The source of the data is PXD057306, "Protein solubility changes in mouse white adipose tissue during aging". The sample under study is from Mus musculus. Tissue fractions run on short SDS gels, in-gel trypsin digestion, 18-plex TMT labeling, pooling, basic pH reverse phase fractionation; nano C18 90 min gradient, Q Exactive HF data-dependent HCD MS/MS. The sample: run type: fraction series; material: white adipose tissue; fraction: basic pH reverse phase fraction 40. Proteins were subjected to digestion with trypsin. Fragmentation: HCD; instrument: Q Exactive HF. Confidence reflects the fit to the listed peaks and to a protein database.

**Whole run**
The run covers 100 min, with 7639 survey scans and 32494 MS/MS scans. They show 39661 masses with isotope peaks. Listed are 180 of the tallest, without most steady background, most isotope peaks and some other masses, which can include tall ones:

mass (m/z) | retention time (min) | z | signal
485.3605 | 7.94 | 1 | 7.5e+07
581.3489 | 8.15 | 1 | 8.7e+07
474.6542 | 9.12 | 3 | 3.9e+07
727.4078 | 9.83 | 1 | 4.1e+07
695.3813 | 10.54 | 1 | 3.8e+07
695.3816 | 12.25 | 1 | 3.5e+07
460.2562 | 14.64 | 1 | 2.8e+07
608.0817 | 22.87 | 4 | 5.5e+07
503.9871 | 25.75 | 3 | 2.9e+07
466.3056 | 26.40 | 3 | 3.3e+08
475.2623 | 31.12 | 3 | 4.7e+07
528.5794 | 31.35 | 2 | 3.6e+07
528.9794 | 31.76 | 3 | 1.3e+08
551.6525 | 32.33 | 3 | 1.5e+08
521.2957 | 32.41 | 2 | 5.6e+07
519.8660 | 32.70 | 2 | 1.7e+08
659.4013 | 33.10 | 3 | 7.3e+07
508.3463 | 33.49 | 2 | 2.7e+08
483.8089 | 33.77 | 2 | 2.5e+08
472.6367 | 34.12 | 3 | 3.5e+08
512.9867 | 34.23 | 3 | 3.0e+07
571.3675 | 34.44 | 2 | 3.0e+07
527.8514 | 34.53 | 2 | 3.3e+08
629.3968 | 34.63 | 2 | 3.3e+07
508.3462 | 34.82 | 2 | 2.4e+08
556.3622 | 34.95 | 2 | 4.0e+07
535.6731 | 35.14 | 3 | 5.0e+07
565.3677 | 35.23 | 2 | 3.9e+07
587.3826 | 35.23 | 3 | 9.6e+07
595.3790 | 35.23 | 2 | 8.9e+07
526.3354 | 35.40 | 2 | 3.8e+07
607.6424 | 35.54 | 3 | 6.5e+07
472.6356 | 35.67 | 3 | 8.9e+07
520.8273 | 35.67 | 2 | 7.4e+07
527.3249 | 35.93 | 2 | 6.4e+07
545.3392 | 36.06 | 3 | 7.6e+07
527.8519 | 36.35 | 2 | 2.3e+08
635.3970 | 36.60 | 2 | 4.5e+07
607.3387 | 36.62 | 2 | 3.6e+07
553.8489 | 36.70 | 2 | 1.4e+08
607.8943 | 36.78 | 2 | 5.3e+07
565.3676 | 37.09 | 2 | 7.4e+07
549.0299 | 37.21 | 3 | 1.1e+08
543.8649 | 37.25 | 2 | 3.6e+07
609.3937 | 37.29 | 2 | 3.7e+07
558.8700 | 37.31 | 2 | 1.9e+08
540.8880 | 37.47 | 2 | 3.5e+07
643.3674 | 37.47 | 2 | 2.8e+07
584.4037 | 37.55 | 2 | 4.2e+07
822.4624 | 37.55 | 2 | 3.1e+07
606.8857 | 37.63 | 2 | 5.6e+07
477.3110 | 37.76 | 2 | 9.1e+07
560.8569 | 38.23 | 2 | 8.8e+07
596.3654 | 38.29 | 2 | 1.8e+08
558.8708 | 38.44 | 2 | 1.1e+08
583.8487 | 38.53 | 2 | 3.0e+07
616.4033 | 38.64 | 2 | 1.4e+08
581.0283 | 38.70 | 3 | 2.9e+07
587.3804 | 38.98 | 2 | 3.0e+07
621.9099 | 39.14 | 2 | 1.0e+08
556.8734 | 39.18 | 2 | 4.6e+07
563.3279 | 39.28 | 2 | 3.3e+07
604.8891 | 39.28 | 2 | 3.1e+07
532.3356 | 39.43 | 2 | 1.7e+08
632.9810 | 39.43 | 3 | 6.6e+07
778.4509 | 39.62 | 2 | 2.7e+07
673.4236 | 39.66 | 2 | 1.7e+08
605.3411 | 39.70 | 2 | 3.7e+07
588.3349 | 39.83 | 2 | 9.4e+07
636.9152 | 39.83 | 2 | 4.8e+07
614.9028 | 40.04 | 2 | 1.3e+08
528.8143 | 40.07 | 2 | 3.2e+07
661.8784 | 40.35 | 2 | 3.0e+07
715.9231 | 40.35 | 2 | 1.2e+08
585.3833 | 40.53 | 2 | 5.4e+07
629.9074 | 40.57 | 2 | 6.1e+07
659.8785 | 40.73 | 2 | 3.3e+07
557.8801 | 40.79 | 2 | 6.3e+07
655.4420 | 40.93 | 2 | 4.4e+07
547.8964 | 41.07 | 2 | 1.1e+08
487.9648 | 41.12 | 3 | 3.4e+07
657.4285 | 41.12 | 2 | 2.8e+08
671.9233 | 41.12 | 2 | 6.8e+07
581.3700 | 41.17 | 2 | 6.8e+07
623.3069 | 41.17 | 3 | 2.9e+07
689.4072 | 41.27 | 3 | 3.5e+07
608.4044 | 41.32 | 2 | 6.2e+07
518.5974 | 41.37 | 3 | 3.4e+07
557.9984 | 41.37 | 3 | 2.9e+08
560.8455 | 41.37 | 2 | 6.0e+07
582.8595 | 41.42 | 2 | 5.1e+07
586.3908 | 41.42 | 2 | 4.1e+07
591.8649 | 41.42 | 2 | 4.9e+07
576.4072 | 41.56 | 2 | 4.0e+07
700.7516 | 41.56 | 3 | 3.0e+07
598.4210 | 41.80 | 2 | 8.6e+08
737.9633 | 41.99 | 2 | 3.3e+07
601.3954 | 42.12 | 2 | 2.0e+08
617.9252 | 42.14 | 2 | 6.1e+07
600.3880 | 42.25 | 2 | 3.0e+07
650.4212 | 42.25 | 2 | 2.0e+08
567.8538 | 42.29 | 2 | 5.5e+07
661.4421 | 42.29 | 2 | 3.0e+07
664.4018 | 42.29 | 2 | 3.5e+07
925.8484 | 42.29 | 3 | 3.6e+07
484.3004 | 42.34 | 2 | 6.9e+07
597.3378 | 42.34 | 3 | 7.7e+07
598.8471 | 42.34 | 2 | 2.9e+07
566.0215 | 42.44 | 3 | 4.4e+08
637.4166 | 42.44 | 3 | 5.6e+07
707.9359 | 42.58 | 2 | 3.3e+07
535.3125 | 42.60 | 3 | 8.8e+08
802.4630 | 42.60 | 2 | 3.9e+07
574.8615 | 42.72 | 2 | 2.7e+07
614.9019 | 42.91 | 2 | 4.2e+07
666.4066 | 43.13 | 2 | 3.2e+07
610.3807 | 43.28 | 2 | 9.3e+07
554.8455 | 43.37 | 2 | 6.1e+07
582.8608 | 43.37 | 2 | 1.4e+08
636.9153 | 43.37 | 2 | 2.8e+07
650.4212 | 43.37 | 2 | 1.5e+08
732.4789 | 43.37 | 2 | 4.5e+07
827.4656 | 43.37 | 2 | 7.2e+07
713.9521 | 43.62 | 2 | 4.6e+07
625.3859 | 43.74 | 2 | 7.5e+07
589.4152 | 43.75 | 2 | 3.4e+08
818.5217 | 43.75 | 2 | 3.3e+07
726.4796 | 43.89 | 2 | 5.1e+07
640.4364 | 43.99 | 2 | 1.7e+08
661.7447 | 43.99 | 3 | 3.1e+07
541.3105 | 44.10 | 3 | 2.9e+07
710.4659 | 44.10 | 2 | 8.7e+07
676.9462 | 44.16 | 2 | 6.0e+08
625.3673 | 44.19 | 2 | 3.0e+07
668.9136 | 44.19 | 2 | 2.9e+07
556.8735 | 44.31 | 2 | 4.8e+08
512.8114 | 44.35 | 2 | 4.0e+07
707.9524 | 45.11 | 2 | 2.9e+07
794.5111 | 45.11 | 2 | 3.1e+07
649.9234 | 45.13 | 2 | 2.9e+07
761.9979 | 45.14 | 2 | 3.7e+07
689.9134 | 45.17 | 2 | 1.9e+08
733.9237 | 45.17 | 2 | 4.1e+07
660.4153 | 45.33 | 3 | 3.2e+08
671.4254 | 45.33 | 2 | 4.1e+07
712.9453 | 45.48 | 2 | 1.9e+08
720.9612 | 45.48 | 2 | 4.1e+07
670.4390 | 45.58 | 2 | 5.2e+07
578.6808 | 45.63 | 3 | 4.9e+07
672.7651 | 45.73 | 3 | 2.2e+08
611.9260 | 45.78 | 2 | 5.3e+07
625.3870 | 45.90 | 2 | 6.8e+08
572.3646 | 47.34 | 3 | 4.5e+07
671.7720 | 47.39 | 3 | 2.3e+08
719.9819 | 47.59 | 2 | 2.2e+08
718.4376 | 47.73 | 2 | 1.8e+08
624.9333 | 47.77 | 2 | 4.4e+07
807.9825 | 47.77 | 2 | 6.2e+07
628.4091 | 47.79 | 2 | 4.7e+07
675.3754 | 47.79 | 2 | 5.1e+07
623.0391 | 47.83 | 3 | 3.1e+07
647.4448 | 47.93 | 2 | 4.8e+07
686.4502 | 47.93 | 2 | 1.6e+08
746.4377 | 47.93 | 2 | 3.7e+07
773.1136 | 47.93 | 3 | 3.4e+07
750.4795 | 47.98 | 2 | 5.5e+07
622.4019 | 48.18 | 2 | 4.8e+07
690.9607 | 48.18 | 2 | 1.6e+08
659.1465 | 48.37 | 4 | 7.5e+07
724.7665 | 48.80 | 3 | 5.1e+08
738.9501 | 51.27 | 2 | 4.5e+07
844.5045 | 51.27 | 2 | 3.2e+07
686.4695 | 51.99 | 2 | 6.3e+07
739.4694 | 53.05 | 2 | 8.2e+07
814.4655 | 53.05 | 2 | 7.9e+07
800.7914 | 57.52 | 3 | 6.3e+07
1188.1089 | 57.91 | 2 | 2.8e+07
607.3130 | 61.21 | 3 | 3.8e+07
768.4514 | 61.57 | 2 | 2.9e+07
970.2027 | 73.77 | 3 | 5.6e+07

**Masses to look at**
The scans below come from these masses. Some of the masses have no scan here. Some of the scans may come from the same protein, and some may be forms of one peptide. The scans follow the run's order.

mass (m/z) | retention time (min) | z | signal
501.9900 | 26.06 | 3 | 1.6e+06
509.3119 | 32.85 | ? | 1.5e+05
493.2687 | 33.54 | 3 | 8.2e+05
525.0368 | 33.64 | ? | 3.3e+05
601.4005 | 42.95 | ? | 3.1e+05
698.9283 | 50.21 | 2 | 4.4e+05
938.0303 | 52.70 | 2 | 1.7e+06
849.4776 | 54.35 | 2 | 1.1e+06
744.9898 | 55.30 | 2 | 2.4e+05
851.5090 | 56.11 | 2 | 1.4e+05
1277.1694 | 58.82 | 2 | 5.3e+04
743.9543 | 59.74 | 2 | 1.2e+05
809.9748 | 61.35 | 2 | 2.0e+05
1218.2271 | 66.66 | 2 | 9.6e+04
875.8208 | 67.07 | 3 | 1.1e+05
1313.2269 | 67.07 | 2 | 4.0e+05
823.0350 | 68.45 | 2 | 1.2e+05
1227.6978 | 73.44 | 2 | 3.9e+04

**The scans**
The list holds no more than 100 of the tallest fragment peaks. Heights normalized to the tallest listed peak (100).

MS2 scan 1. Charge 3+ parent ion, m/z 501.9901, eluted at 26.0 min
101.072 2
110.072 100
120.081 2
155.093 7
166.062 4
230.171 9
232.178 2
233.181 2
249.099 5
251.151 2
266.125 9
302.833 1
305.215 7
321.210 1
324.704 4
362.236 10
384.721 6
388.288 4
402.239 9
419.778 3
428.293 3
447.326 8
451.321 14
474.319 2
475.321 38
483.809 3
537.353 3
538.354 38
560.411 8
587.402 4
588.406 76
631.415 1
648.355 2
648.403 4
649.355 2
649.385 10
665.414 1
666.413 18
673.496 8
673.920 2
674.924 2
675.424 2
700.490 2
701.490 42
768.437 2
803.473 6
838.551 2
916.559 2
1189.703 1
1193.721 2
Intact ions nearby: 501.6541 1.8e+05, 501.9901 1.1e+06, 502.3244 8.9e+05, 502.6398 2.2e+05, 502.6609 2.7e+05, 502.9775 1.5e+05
First choice: (+304.21)-GLLIHQSK(+304.21), probability 0.99
Protein: Phosphatidate phosphatase LPIN1 (Lpin1, Q91ZP3)
What each peak is: imm(H) 110.072; b3 588.406; b4 701.490; y2 538.354; b2 475.321; y3 666.413; y1 451.321; y3-NH3 649.385; b1 362.236; HQ internal 266.125; y4²⁺ 402.239; a3 560.411; a4 673.496; a2 447.326; whole tag 305.215; y4 803.473; y3-H2O 648.403; y3-H2O²⁺ 324.704; b5²⁺ 419.778; b6²⁺ 483.809; imm(Q) 101.072; b5 838.551; IH internal 251.151; y5 916.559

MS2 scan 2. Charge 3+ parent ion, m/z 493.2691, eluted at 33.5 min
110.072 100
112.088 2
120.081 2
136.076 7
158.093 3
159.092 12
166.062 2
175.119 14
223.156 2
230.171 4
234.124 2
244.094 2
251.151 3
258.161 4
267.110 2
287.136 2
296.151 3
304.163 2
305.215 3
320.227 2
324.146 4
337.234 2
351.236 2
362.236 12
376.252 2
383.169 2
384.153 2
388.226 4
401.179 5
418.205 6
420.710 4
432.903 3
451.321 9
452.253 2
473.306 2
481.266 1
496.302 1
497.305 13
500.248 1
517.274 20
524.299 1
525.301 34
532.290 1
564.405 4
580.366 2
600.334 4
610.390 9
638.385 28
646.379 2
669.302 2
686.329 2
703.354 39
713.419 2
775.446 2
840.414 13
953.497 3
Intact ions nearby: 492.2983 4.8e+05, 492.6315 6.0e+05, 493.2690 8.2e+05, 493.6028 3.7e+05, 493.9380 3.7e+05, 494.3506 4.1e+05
First choice: (+304.21)-GYLHWVNER, probability 0.99
Protein: Phosphatidate phosphatase LPIN1 (Lpin1, Q91ZP3)
What each peak is: imm(H) 110.072; y5 703.354; b2 525.301; b3 638.385; y4 517.274; y1 175.119; a2 497.305; y6 840.414; imm(W) 159.092; b1 362.236; a3 610.390; imm(Y) 136.076; y3 418.205; y3-NH3 401.179; y6²⁺ 420.710; b4²⁺ 388.226; HW internal 324.146; HW-CO internal 296.151; whole tag 305.215; LH internal 251.151; y1-NH3 158.093; y7 953.497; y5-NH3 686.329; y2 304.163; NE internal 244.094; y2-NH3 287.136; imm(R-NH3) 112.088; LH-CO internal 223.156; b4 775.446; y4-NH3 500.248; b5²⁺ 481.266

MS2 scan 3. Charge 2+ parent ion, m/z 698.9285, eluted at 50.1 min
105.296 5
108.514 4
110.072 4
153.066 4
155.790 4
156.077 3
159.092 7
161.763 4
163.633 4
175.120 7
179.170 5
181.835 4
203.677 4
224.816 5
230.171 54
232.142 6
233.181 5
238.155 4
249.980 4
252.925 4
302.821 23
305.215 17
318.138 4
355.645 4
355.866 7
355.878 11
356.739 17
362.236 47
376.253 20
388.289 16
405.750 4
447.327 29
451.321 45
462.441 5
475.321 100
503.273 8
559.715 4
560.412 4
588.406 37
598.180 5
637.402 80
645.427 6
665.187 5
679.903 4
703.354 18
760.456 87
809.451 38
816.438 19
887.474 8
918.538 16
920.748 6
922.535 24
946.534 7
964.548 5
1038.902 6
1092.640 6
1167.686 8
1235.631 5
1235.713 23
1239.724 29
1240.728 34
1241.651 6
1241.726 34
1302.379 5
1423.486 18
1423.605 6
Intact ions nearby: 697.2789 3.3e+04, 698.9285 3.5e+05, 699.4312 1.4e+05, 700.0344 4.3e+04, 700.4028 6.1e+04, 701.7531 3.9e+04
First choice: (+304.21)-GIIGDWK(+304.21), probability 0.98
Protein: Sulfotransferase 1E1 (Sult1e1, P49891)
What each peak is: b2 475.321; b5 760.456; y2 637.402; b1 362.236; y1 451.321; y4 809.451; b3 588.406; a2 447.327; y5 922.535; whole tag 305.215; a6 918.538; b6 946.534; imm(W) 159.092; b4 645.427; a3 560.412

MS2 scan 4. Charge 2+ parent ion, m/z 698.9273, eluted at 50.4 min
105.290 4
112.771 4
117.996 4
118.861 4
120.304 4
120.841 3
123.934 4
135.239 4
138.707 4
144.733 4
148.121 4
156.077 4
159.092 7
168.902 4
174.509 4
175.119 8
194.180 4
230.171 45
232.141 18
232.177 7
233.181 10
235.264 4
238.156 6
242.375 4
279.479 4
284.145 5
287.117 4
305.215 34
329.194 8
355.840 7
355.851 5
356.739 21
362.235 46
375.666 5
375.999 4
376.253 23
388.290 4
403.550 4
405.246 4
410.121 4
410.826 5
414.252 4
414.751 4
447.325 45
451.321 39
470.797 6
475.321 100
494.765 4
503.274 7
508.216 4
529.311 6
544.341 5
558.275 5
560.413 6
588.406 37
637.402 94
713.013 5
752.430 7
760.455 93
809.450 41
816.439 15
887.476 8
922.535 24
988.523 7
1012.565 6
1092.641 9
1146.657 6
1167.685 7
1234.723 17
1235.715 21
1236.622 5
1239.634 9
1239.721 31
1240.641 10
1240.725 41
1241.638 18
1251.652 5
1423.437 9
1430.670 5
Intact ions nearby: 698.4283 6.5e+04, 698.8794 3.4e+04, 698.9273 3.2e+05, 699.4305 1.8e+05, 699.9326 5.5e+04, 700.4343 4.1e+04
The same precursor as scan 3 and at about the same time. The peaks in common include that scan's b1, b2, b3, b5, y1, y2, y4 and y5.
First choice: (+304.21)-GIIGDWK(+304.21), probability 0.99
Protein: Sulfotransferase 1E1 (Sult1e1, P49891)
What each peak is: b2 475.321; y2 637.402; b5 760.455; b1 362.235; a2 447.325; y4 809.450; y1 451.321; b3 588.406; whole tag 305.215; y5 922.535; y3 752.430; imm(W) 159.092; a3 560.413

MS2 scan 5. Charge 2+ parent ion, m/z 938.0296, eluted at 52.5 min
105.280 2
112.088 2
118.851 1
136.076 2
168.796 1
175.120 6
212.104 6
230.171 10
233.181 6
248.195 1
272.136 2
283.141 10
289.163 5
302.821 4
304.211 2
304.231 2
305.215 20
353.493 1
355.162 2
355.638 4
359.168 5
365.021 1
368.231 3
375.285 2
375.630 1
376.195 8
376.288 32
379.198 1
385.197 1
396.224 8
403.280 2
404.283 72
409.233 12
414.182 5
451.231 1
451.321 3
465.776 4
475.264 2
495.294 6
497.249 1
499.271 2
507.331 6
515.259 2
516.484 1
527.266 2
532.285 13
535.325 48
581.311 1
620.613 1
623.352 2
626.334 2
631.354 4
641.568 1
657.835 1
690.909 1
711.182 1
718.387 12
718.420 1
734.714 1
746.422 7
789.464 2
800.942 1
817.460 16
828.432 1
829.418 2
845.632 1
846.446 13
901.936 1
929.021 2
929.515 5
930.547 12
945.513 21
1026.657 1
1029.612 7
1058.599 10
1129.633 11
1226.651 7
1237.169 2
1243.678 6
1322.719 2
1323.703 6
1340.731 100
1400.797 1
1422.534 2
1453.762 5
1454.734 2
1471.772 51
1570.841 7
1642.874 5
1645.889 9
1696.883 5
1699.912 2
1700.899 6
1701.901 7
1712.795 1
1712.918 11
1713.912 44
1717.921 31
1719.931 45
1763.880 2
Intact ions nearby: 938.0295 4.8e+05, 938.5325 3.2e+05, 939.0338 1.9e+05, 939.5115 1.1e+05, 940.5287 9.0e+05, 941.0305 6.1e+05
First choice: (+304.21)-VMPNAIVQSVGVSGGR, probability 0.99
Protein: Apoptosis-inducing factor 1, mitochondrial (Aifm1, Q9Z0X1)
What each peak is: y14 1340.731; b1 404.283; y15 1471.772; b2 535.325; a1 376.288; y10 945.513; whole tag 305.215; b5 817.460; y9 846.446; y6 532.285; b6 930.547; y8 718.387; y12 1129.633; y11 1058.599; PNA internal 283.141; y4 376.195; PNAI internal 396.224; b4 746.422; b7 1029.612; y13-NH3 1226.651; PNAIV internal 495.294; y14-NH3 1323.703; PN internal 212.104; y1 175.120; y13 1243.678; a2 507.331; y3 289.163; y15-H2O 1453.762; MPNA internal 414.182; parent-NH3²⁺ 929.515; y4-NH3 359.168; y7 631.354; imm(R-NH3) 112.088; y9-NH3 829.418; y14-H2O 1322.719; y3-NH3 272.136; y5 475.264; y6-NH3 515.259; PNAIVQ internal 623.352; a5 789.464; parent-H2O²⁺ 929.021; y15-NH3 1454.734; b11 1400.797; y9-H2O 828.432

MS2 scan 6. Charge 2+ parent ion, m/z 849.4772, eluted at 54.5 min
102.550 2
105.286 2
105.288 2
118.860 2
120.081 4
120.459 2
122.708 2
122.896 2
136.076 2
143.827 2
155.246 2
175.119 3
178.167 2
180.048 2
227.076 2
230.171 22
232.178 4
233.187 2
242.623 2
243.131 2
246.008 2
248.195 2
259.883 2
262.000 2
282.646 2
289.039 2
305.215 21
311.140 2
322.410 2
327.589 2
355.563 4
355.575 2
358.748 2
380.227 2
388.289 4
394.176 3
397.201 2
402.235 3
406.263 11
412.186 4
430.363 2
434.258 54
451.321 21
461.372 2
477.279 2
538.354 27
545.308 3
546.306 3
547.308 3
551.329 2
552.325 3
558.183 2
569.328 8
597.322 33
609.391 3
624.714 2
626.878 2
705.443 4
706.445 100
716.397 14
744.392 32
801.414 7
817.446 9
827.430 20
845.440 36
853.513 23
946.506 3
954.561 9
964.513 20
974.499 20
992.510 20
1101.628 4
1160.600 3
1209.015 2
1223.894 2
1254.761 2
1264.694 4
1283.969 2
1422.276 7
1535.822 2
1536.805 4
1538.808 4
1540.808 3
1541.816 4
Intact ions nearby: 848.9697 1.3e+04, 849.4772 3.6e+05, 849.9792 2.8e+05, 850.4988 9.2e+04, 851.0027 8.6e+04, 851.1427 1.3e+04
First choice: (+304.21)-EYFTFPASK(+304.21), probability 0.99
Protein: Afadin (Afdn, Q9QZQ1)
What each peak is: y4 706.445; b1 434.258; b4 845.440; b2 597.322; b3 744.392; y2 538.354; y5 853.513; whole tag 305.215; y1 451.321; a5 964.513; b5-H2O 974.499; b5 992.510; b4-H2O 827.430; a3 716.397; a1 406.263; y6 954.561; a4 817.446; a2 569.328; imm(F) 120.081; y8 1264.694; y7 1101.628; YFT internal 412.186; b7 1160.600; y3 609.391; YFT-H2O internal 394.176; YF internal 311.140; imm(Y) 136.076

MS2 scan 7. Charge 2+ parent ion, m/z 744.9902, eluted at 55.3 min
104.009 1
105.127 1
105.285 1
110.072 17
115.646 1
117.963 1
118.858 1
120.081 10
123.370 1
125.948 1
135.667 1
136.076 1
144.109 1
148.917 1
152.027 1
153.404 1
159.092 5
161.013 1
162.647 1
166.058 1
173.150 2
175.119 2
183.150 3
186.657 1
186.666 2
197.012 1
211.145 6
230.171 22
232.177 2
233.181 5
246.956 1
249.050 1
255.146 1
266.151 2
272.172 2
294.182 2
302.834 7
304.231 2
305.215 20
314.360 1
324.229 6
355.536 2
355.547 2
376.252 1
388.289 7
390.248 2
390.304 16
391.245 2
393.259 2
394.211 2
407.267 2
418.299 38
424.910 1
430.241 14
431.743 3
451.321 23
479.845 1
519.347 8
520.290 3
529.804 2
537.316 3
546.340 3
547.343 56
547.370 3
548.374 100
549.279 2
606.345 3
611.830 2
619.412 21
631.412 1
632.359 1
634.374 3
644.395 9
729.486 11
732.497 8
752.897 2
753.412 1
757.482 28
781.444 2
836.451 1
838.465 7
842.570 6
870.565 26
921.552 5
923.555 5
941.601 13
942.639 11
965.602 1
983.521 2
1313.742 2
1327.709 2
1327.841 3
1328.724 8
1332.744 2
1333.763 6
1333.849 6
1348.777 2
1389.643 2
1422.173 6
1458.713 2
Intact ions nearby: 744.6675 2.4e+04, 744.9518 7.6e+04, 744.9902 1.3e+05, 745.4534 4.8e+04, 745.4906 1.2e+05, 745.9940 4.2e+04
First choice: (+304.21)-LEPLLAPK(+304.21), probability 0.99
Protein: Membrane-associated phosphatidylinositol transfer protein 1 (Pitpnm1, O35954)
What each peak is: y2 548.374; b2 547.343; b1 418.299; b4 757.482; b5 870.565; y1 451.321; y3 619.412; whole tag 305.215; a1 390.304; b6 941.601; a4 729.486; y6 942.639; b3 644.395; y4 732.497; a2 519.347; a5 842.570; PL internal 211.145; PLL internal 324.229; PL-CO internal 183.150

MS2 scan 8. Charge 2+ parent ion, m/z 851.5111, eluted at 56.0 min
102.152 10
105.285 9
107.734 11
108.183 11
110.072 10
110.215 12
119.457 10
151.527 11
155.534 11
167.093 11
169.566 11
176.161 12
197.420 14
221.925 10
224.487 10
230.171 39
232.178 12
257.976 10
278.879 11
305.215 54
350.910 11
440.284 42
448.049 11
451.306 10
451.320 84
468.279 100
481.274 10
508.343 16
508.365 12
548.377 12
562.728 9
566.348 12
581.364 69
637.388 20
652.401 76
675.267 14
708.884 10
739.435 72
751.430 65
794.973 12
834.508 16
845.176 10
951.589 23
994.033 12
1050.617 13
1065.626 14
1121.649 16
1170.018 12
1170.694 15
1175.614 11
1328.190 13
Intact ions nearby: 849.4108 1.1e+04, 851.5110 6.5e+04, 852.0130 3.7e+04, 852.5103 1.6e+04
First choice: (+304.21)-YIASLVNADK(+304.21), probability 0.99
Protein: Vacuolar protein sorting-associated protein 33B (Vps33b, P59016)
What each peak is: b1 468.279; y1 451.320; b3 652.401; b4 739.435; b2 581.364; y4 751.430; whole tag 305.215; a1 440.284; b6 951.589; y3 637.388; b5-H2O 834.508; y8 1121.649; b7 1065.626; y7 1050.617; y2 566.348

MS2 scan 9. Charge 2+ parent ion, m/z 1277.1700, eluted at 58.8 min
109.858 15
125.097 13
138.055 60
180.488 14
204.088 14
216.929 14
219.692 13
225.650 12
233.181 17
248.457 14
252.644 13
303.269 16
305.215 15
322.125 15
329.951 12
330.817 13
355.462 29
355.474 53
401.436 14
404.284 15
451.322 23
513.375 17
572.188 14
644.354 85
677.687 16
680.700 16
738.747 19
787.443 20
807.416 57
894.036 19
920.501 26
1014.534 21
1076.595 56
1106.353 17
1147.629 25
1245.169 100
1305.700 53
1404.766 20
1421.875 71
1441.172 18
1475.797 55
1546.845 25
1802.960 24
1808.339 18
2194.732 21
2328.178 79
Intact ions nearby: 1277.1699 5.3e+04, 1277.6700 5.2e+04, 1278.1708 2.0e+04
First choice: (+304.21)-GAGGGM(+15.99)GAGAAAVASAGVIYPFQPR, probability 0.90
Protein: Lysyl oxidase homolog 1 (Loxl1, P97873)
What each peak is: parent-CH4SO²⁺ 1245.169; y5 644.354; y6 807.416; y9 1076.595; y14 1475.797; y12 1305.700; y7 920.501; y10 1147.629; y15 1546.845; y19 1802.960; b11-CH4SO 1014.534; y13 1404.766; whole tag 305.215

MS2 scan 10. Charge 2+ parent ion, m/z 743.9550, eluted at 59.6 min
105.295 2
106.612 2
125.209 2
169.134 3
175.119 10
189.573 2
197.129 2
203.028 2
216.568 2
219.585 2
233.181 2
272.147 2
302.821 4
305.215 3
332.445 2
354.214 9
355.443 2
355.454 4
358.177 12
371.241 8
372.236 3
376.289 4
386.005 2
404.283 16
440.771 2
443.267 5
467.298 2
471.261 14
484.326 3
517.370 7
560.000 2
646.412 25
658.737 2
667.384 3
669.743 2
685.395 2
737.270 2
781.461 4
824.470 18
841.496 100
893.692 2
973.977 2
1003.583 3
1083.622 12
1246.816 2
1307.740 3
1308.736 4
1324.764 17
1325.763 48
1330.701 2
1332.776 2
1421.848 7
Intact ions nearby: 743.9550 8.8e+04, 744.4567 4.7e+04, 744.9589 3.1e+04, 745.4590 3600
First choice: (+304.21)-VLEPPYLPVR, probability 0.99
Protein: Lysyl oxidase homolog 1 (Loxl1, P97873)
What each peak is: y7 841.496; b3 646.412; y7-NH3 824.470; b1 404.283; PPYL internal 471.261; PPY internal 358.177; y9 1083.622; y1 175.119; y3-NH3 354.214; y3 371.241; b2 517.370; a1 376.289; PV-CO internal 169.134; whole tag 305.215; b6 1003.583; PPYLPV internal 667.384; y4 484.326; y4-NH3 467.298; PV internal 197.129

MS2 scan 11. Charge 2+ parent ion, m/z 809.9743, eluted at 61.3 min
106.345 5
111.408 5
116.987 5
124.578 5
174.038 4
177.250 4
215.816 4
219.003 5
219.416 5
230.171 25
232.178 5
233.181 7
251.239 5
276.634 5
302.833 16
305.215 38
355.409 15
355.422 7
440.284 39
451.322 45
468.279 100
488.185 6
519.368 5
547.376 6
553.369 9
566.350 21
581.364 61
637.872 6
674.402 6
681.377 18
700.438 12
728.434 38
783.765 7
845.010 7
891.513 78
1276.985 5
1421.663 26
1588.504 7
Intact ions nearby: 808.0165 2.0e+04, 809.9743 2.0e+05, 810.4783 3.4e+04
First choice: (+304.21)-YIFPLDDK(+304.21), probability 0.98
Protein: Protein mono-ADP-ribosyltransferase PARP4 (Parp4, E9PYK3)
What each peak is: b1 468.279; y5 891.513; b2 581.364; y1 451.322; a1 440.284; b3 728.434; whole tag 305.215; y2 566.350; y3 681.377; a3 700.438; a2 553.369

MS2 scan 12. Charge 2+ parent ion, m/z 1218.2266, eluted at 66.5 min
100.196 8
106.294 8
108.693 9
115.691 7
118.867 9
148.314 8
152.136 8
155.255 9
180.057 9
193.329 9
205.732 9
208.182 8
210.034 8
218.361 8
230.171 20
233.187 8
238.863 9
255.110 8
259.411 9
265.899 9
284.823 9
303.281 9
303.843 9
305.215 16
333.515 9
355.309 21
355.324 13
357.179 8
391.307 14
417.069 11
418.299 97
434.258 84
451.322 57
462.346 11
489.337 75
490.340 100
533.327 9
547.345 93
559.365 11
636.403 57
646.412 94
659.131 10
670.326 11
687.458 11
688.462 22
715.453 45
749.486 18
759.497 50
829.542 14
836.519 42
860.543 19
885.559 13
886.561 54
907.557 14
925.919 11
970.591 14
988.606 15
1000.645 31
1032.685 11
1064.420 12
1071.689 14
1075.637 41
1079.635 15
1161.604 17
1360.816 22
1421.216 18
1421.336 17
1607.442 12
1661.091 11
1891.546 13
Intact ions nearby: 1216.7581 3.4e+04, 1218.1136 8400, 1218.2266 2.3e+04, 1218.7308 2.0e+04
First choice: (+304.21)-EIVLTQSPAITAASLGQK(+304.21), probability 0.99
Protein: Ig kappa chain V-VI region XRPC 44 (P01675)
What each peak is: b3 646.412; b2 547.345; b1 434.258; y1 451.322; y3 636.403; b4 759.497; y5 836.519; b7 1075.637; y11 1360.816; b5 860.543; y4 749.486; whole tag 305.215; y8 1079.635; b6 988.606; y6 907.557; b6-H2O 970.591

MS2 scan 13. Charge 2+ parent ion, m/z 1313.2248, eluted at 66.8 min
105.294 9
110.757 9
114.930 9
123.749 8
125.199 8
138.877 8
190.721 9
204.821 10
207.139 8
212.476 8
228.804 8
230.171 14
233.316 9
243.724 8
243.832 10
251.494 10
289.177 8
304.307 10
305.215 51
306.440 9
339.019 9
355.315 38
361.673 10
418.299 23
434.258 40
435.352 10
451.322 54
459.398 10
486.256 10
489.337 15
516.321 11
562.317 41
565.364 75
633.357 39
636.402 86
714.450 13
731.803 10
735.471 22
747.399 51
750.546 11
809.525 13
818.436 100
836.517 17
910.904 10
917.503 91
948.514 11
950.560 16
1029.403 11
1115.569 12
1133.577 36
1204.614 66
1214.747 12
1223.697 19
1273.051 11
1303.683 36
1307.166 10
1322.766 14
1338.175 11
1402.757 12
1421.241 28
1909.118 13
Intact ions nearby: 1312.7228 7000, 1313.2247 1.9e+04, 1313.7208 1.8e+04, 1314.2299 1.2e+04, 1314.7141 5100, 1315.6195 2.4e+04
First choice: (+304.21)-EQANAVSEAVVSSVNTVANK(+304.21), probability 0.99
Protein: Gamma-synuclein (Sncg, Q9Z0F7)
What each peak is: b5 818.436; b6 917.503; y3 636.402; y2 565.364; b9 1204.614; y1 451.322; whole tag 305.215; b4 747.399; b2 562.317; b1 434.258; b3 633.357; b8 1133.577; b10 1303.683; y4 735.471; y9 1223.697; y5 836.517; y6 950.560; y10 1322.766; b11 1402.757; b8-H2O 1115.569

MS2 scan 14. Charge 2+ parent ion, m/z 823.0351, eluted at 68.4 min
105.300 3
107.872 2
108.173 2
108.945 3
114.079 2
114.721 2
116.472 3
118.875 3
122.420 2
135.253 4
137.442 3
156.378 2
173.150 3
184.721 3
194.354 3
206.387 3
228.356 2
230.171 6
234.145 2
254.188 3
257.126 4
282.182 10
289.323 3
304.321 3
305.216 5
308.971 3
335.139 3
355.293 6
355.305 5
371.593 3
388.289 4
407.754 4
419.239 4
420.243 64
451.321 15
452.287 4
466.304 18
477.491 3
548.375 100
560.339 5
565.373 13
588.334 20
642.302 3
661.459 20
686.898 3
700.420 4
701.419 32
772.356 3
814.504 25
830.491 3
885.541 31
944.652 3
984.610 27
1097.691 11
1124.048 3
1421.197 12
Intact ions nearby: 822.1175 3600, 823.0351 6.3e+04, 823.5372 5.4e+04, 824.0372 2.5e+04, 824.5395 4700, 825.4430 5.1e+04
First choice: (+304.21)-DPALLAVIPK(+304.21), probability 0.99
Protein: Exportin-5 (Xpo5, Q924C1)
What each peak is: y2 548.375; b1 420.243; b4 701.419; b6 885.541; b7 984.610; b5 814.504; b3 588.334; y3 661.459; PALLA internal 466.304; y1 451.321; PALLAV internal 565.373; b8 1097.691; PAL internal 282.182; a3 560.339; whole tag 305.216; y6 944.652

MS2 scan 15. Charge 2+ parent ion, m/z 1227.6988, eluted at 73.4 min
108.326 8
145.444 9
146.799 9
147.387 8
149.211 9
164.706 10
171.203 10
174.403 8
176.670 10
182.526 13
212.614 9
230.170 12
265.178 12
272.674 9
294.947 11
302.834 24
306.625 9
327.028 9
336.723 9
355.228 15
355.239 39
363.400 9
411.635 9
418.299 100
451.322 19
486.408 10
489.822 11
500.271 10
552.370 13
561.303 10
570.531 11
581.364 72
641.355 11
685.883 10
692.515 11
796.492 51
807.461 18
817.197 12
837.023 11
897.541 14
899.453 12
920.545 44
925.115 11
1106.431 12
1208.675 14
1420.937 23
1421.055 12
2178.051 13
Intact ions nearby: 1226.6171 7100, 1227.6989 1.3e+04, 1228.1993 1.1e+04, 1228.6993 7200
First choice: (+304.21)-LYPELPSQPEVTPFTK(+304.21), probability 0.99
Protein: Ectopic P granules protein 5 homolog (Epg5, Q80TA9)
What each peak is: b1 418.299; b2 581.364; y4 796.492; b5 920.545; y1 451.322; b4 807.461; y5 897.541; y2 552.370

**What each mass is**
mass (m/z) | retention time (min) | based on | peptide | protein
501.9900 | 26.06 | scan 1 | (+304.21)-GLLIHQSK(+304.21) | Lpin1
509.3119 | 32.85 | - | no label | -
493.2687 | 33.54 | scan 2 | (+304.21)-GYLHWVNER | Lpin1
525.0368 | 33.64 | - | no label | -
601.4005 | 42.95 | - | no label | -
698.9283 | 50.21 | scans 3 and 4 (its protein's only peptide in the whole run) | (+304.21)-GIIGDWK(+304.21) | Sult1e1 (rests on one peptide)
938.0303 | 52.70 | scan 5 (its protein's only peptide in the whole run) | (+304.21)-VMPNAIVQSVGVSGGR | Aifm1 (rests on one peptide)
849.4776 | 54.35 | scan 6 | (+304.21)-EYFTFPASK(+304.21) | Afdn
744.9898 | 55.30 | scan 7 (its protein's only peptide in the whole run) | (+304.21)-LEPLLAPK(+304.21) | Pitpnm1 (rests on one peptide)
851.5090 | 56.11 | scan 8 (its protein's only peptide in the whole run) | (+304.21)-YIASLVNADK(+304.21) | Vps33b (rests on one peptide)
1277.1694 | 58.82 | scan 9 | (+304.21)-GAGGGM(+15.99)GAGAAAVASAGVIYPFQPR | Loxl1
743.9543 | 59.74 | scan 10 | (+304.21)-VLEPPYLPVR | Loxl1
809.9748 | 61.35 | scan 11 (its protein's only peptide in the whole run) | (+304.21)-YIFPLDDK(+304.21) | Parp4 (rests on one peptide)
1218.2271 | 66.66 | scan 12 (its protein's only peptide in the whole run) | (+304.21)-EIVLTQSPAITAASLGQK(+304.21) | Ig kappa chain V-VI region XRPC 44 (P01675) (rests on one peptide)
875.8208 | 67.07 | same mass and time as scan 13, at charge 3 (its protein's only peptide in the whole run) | (+304.21)-EQANAVSEAVVSSVNTVANK(+304.21) | Sncg (rests on one peptide)
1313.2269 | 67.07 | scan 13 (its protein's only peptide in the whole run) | (+304.21)-EQANAVSEAVVSSVNTVANK(+304.21) | Sncg (rests on one peptide)
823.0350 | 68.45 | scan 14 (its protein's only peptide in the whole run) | (+304.21)-DPALLAVIPK(+304.21) | Xpo5 (rests on one peptide)
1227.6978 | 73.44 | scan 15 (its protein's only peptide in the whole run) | (+304.21)-LYPELPSQPEVTPFTK(+304.21) | Epg5 (rests on one peptide)

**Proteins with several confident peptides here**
- Scans 1 and 2: 2 peptides of Phosphatidate phosphatase LPIN1 (Lpin1, Q91ZP3). These scans cover residues 362-369 and 769-777 of its 924 residues.
- Scans 9 and 10: 2 peptides of Lysyl oxidase homolog 1 (Loxl1, P97873). These scans cover residues 208-232 and 359-368 of its 607 residues.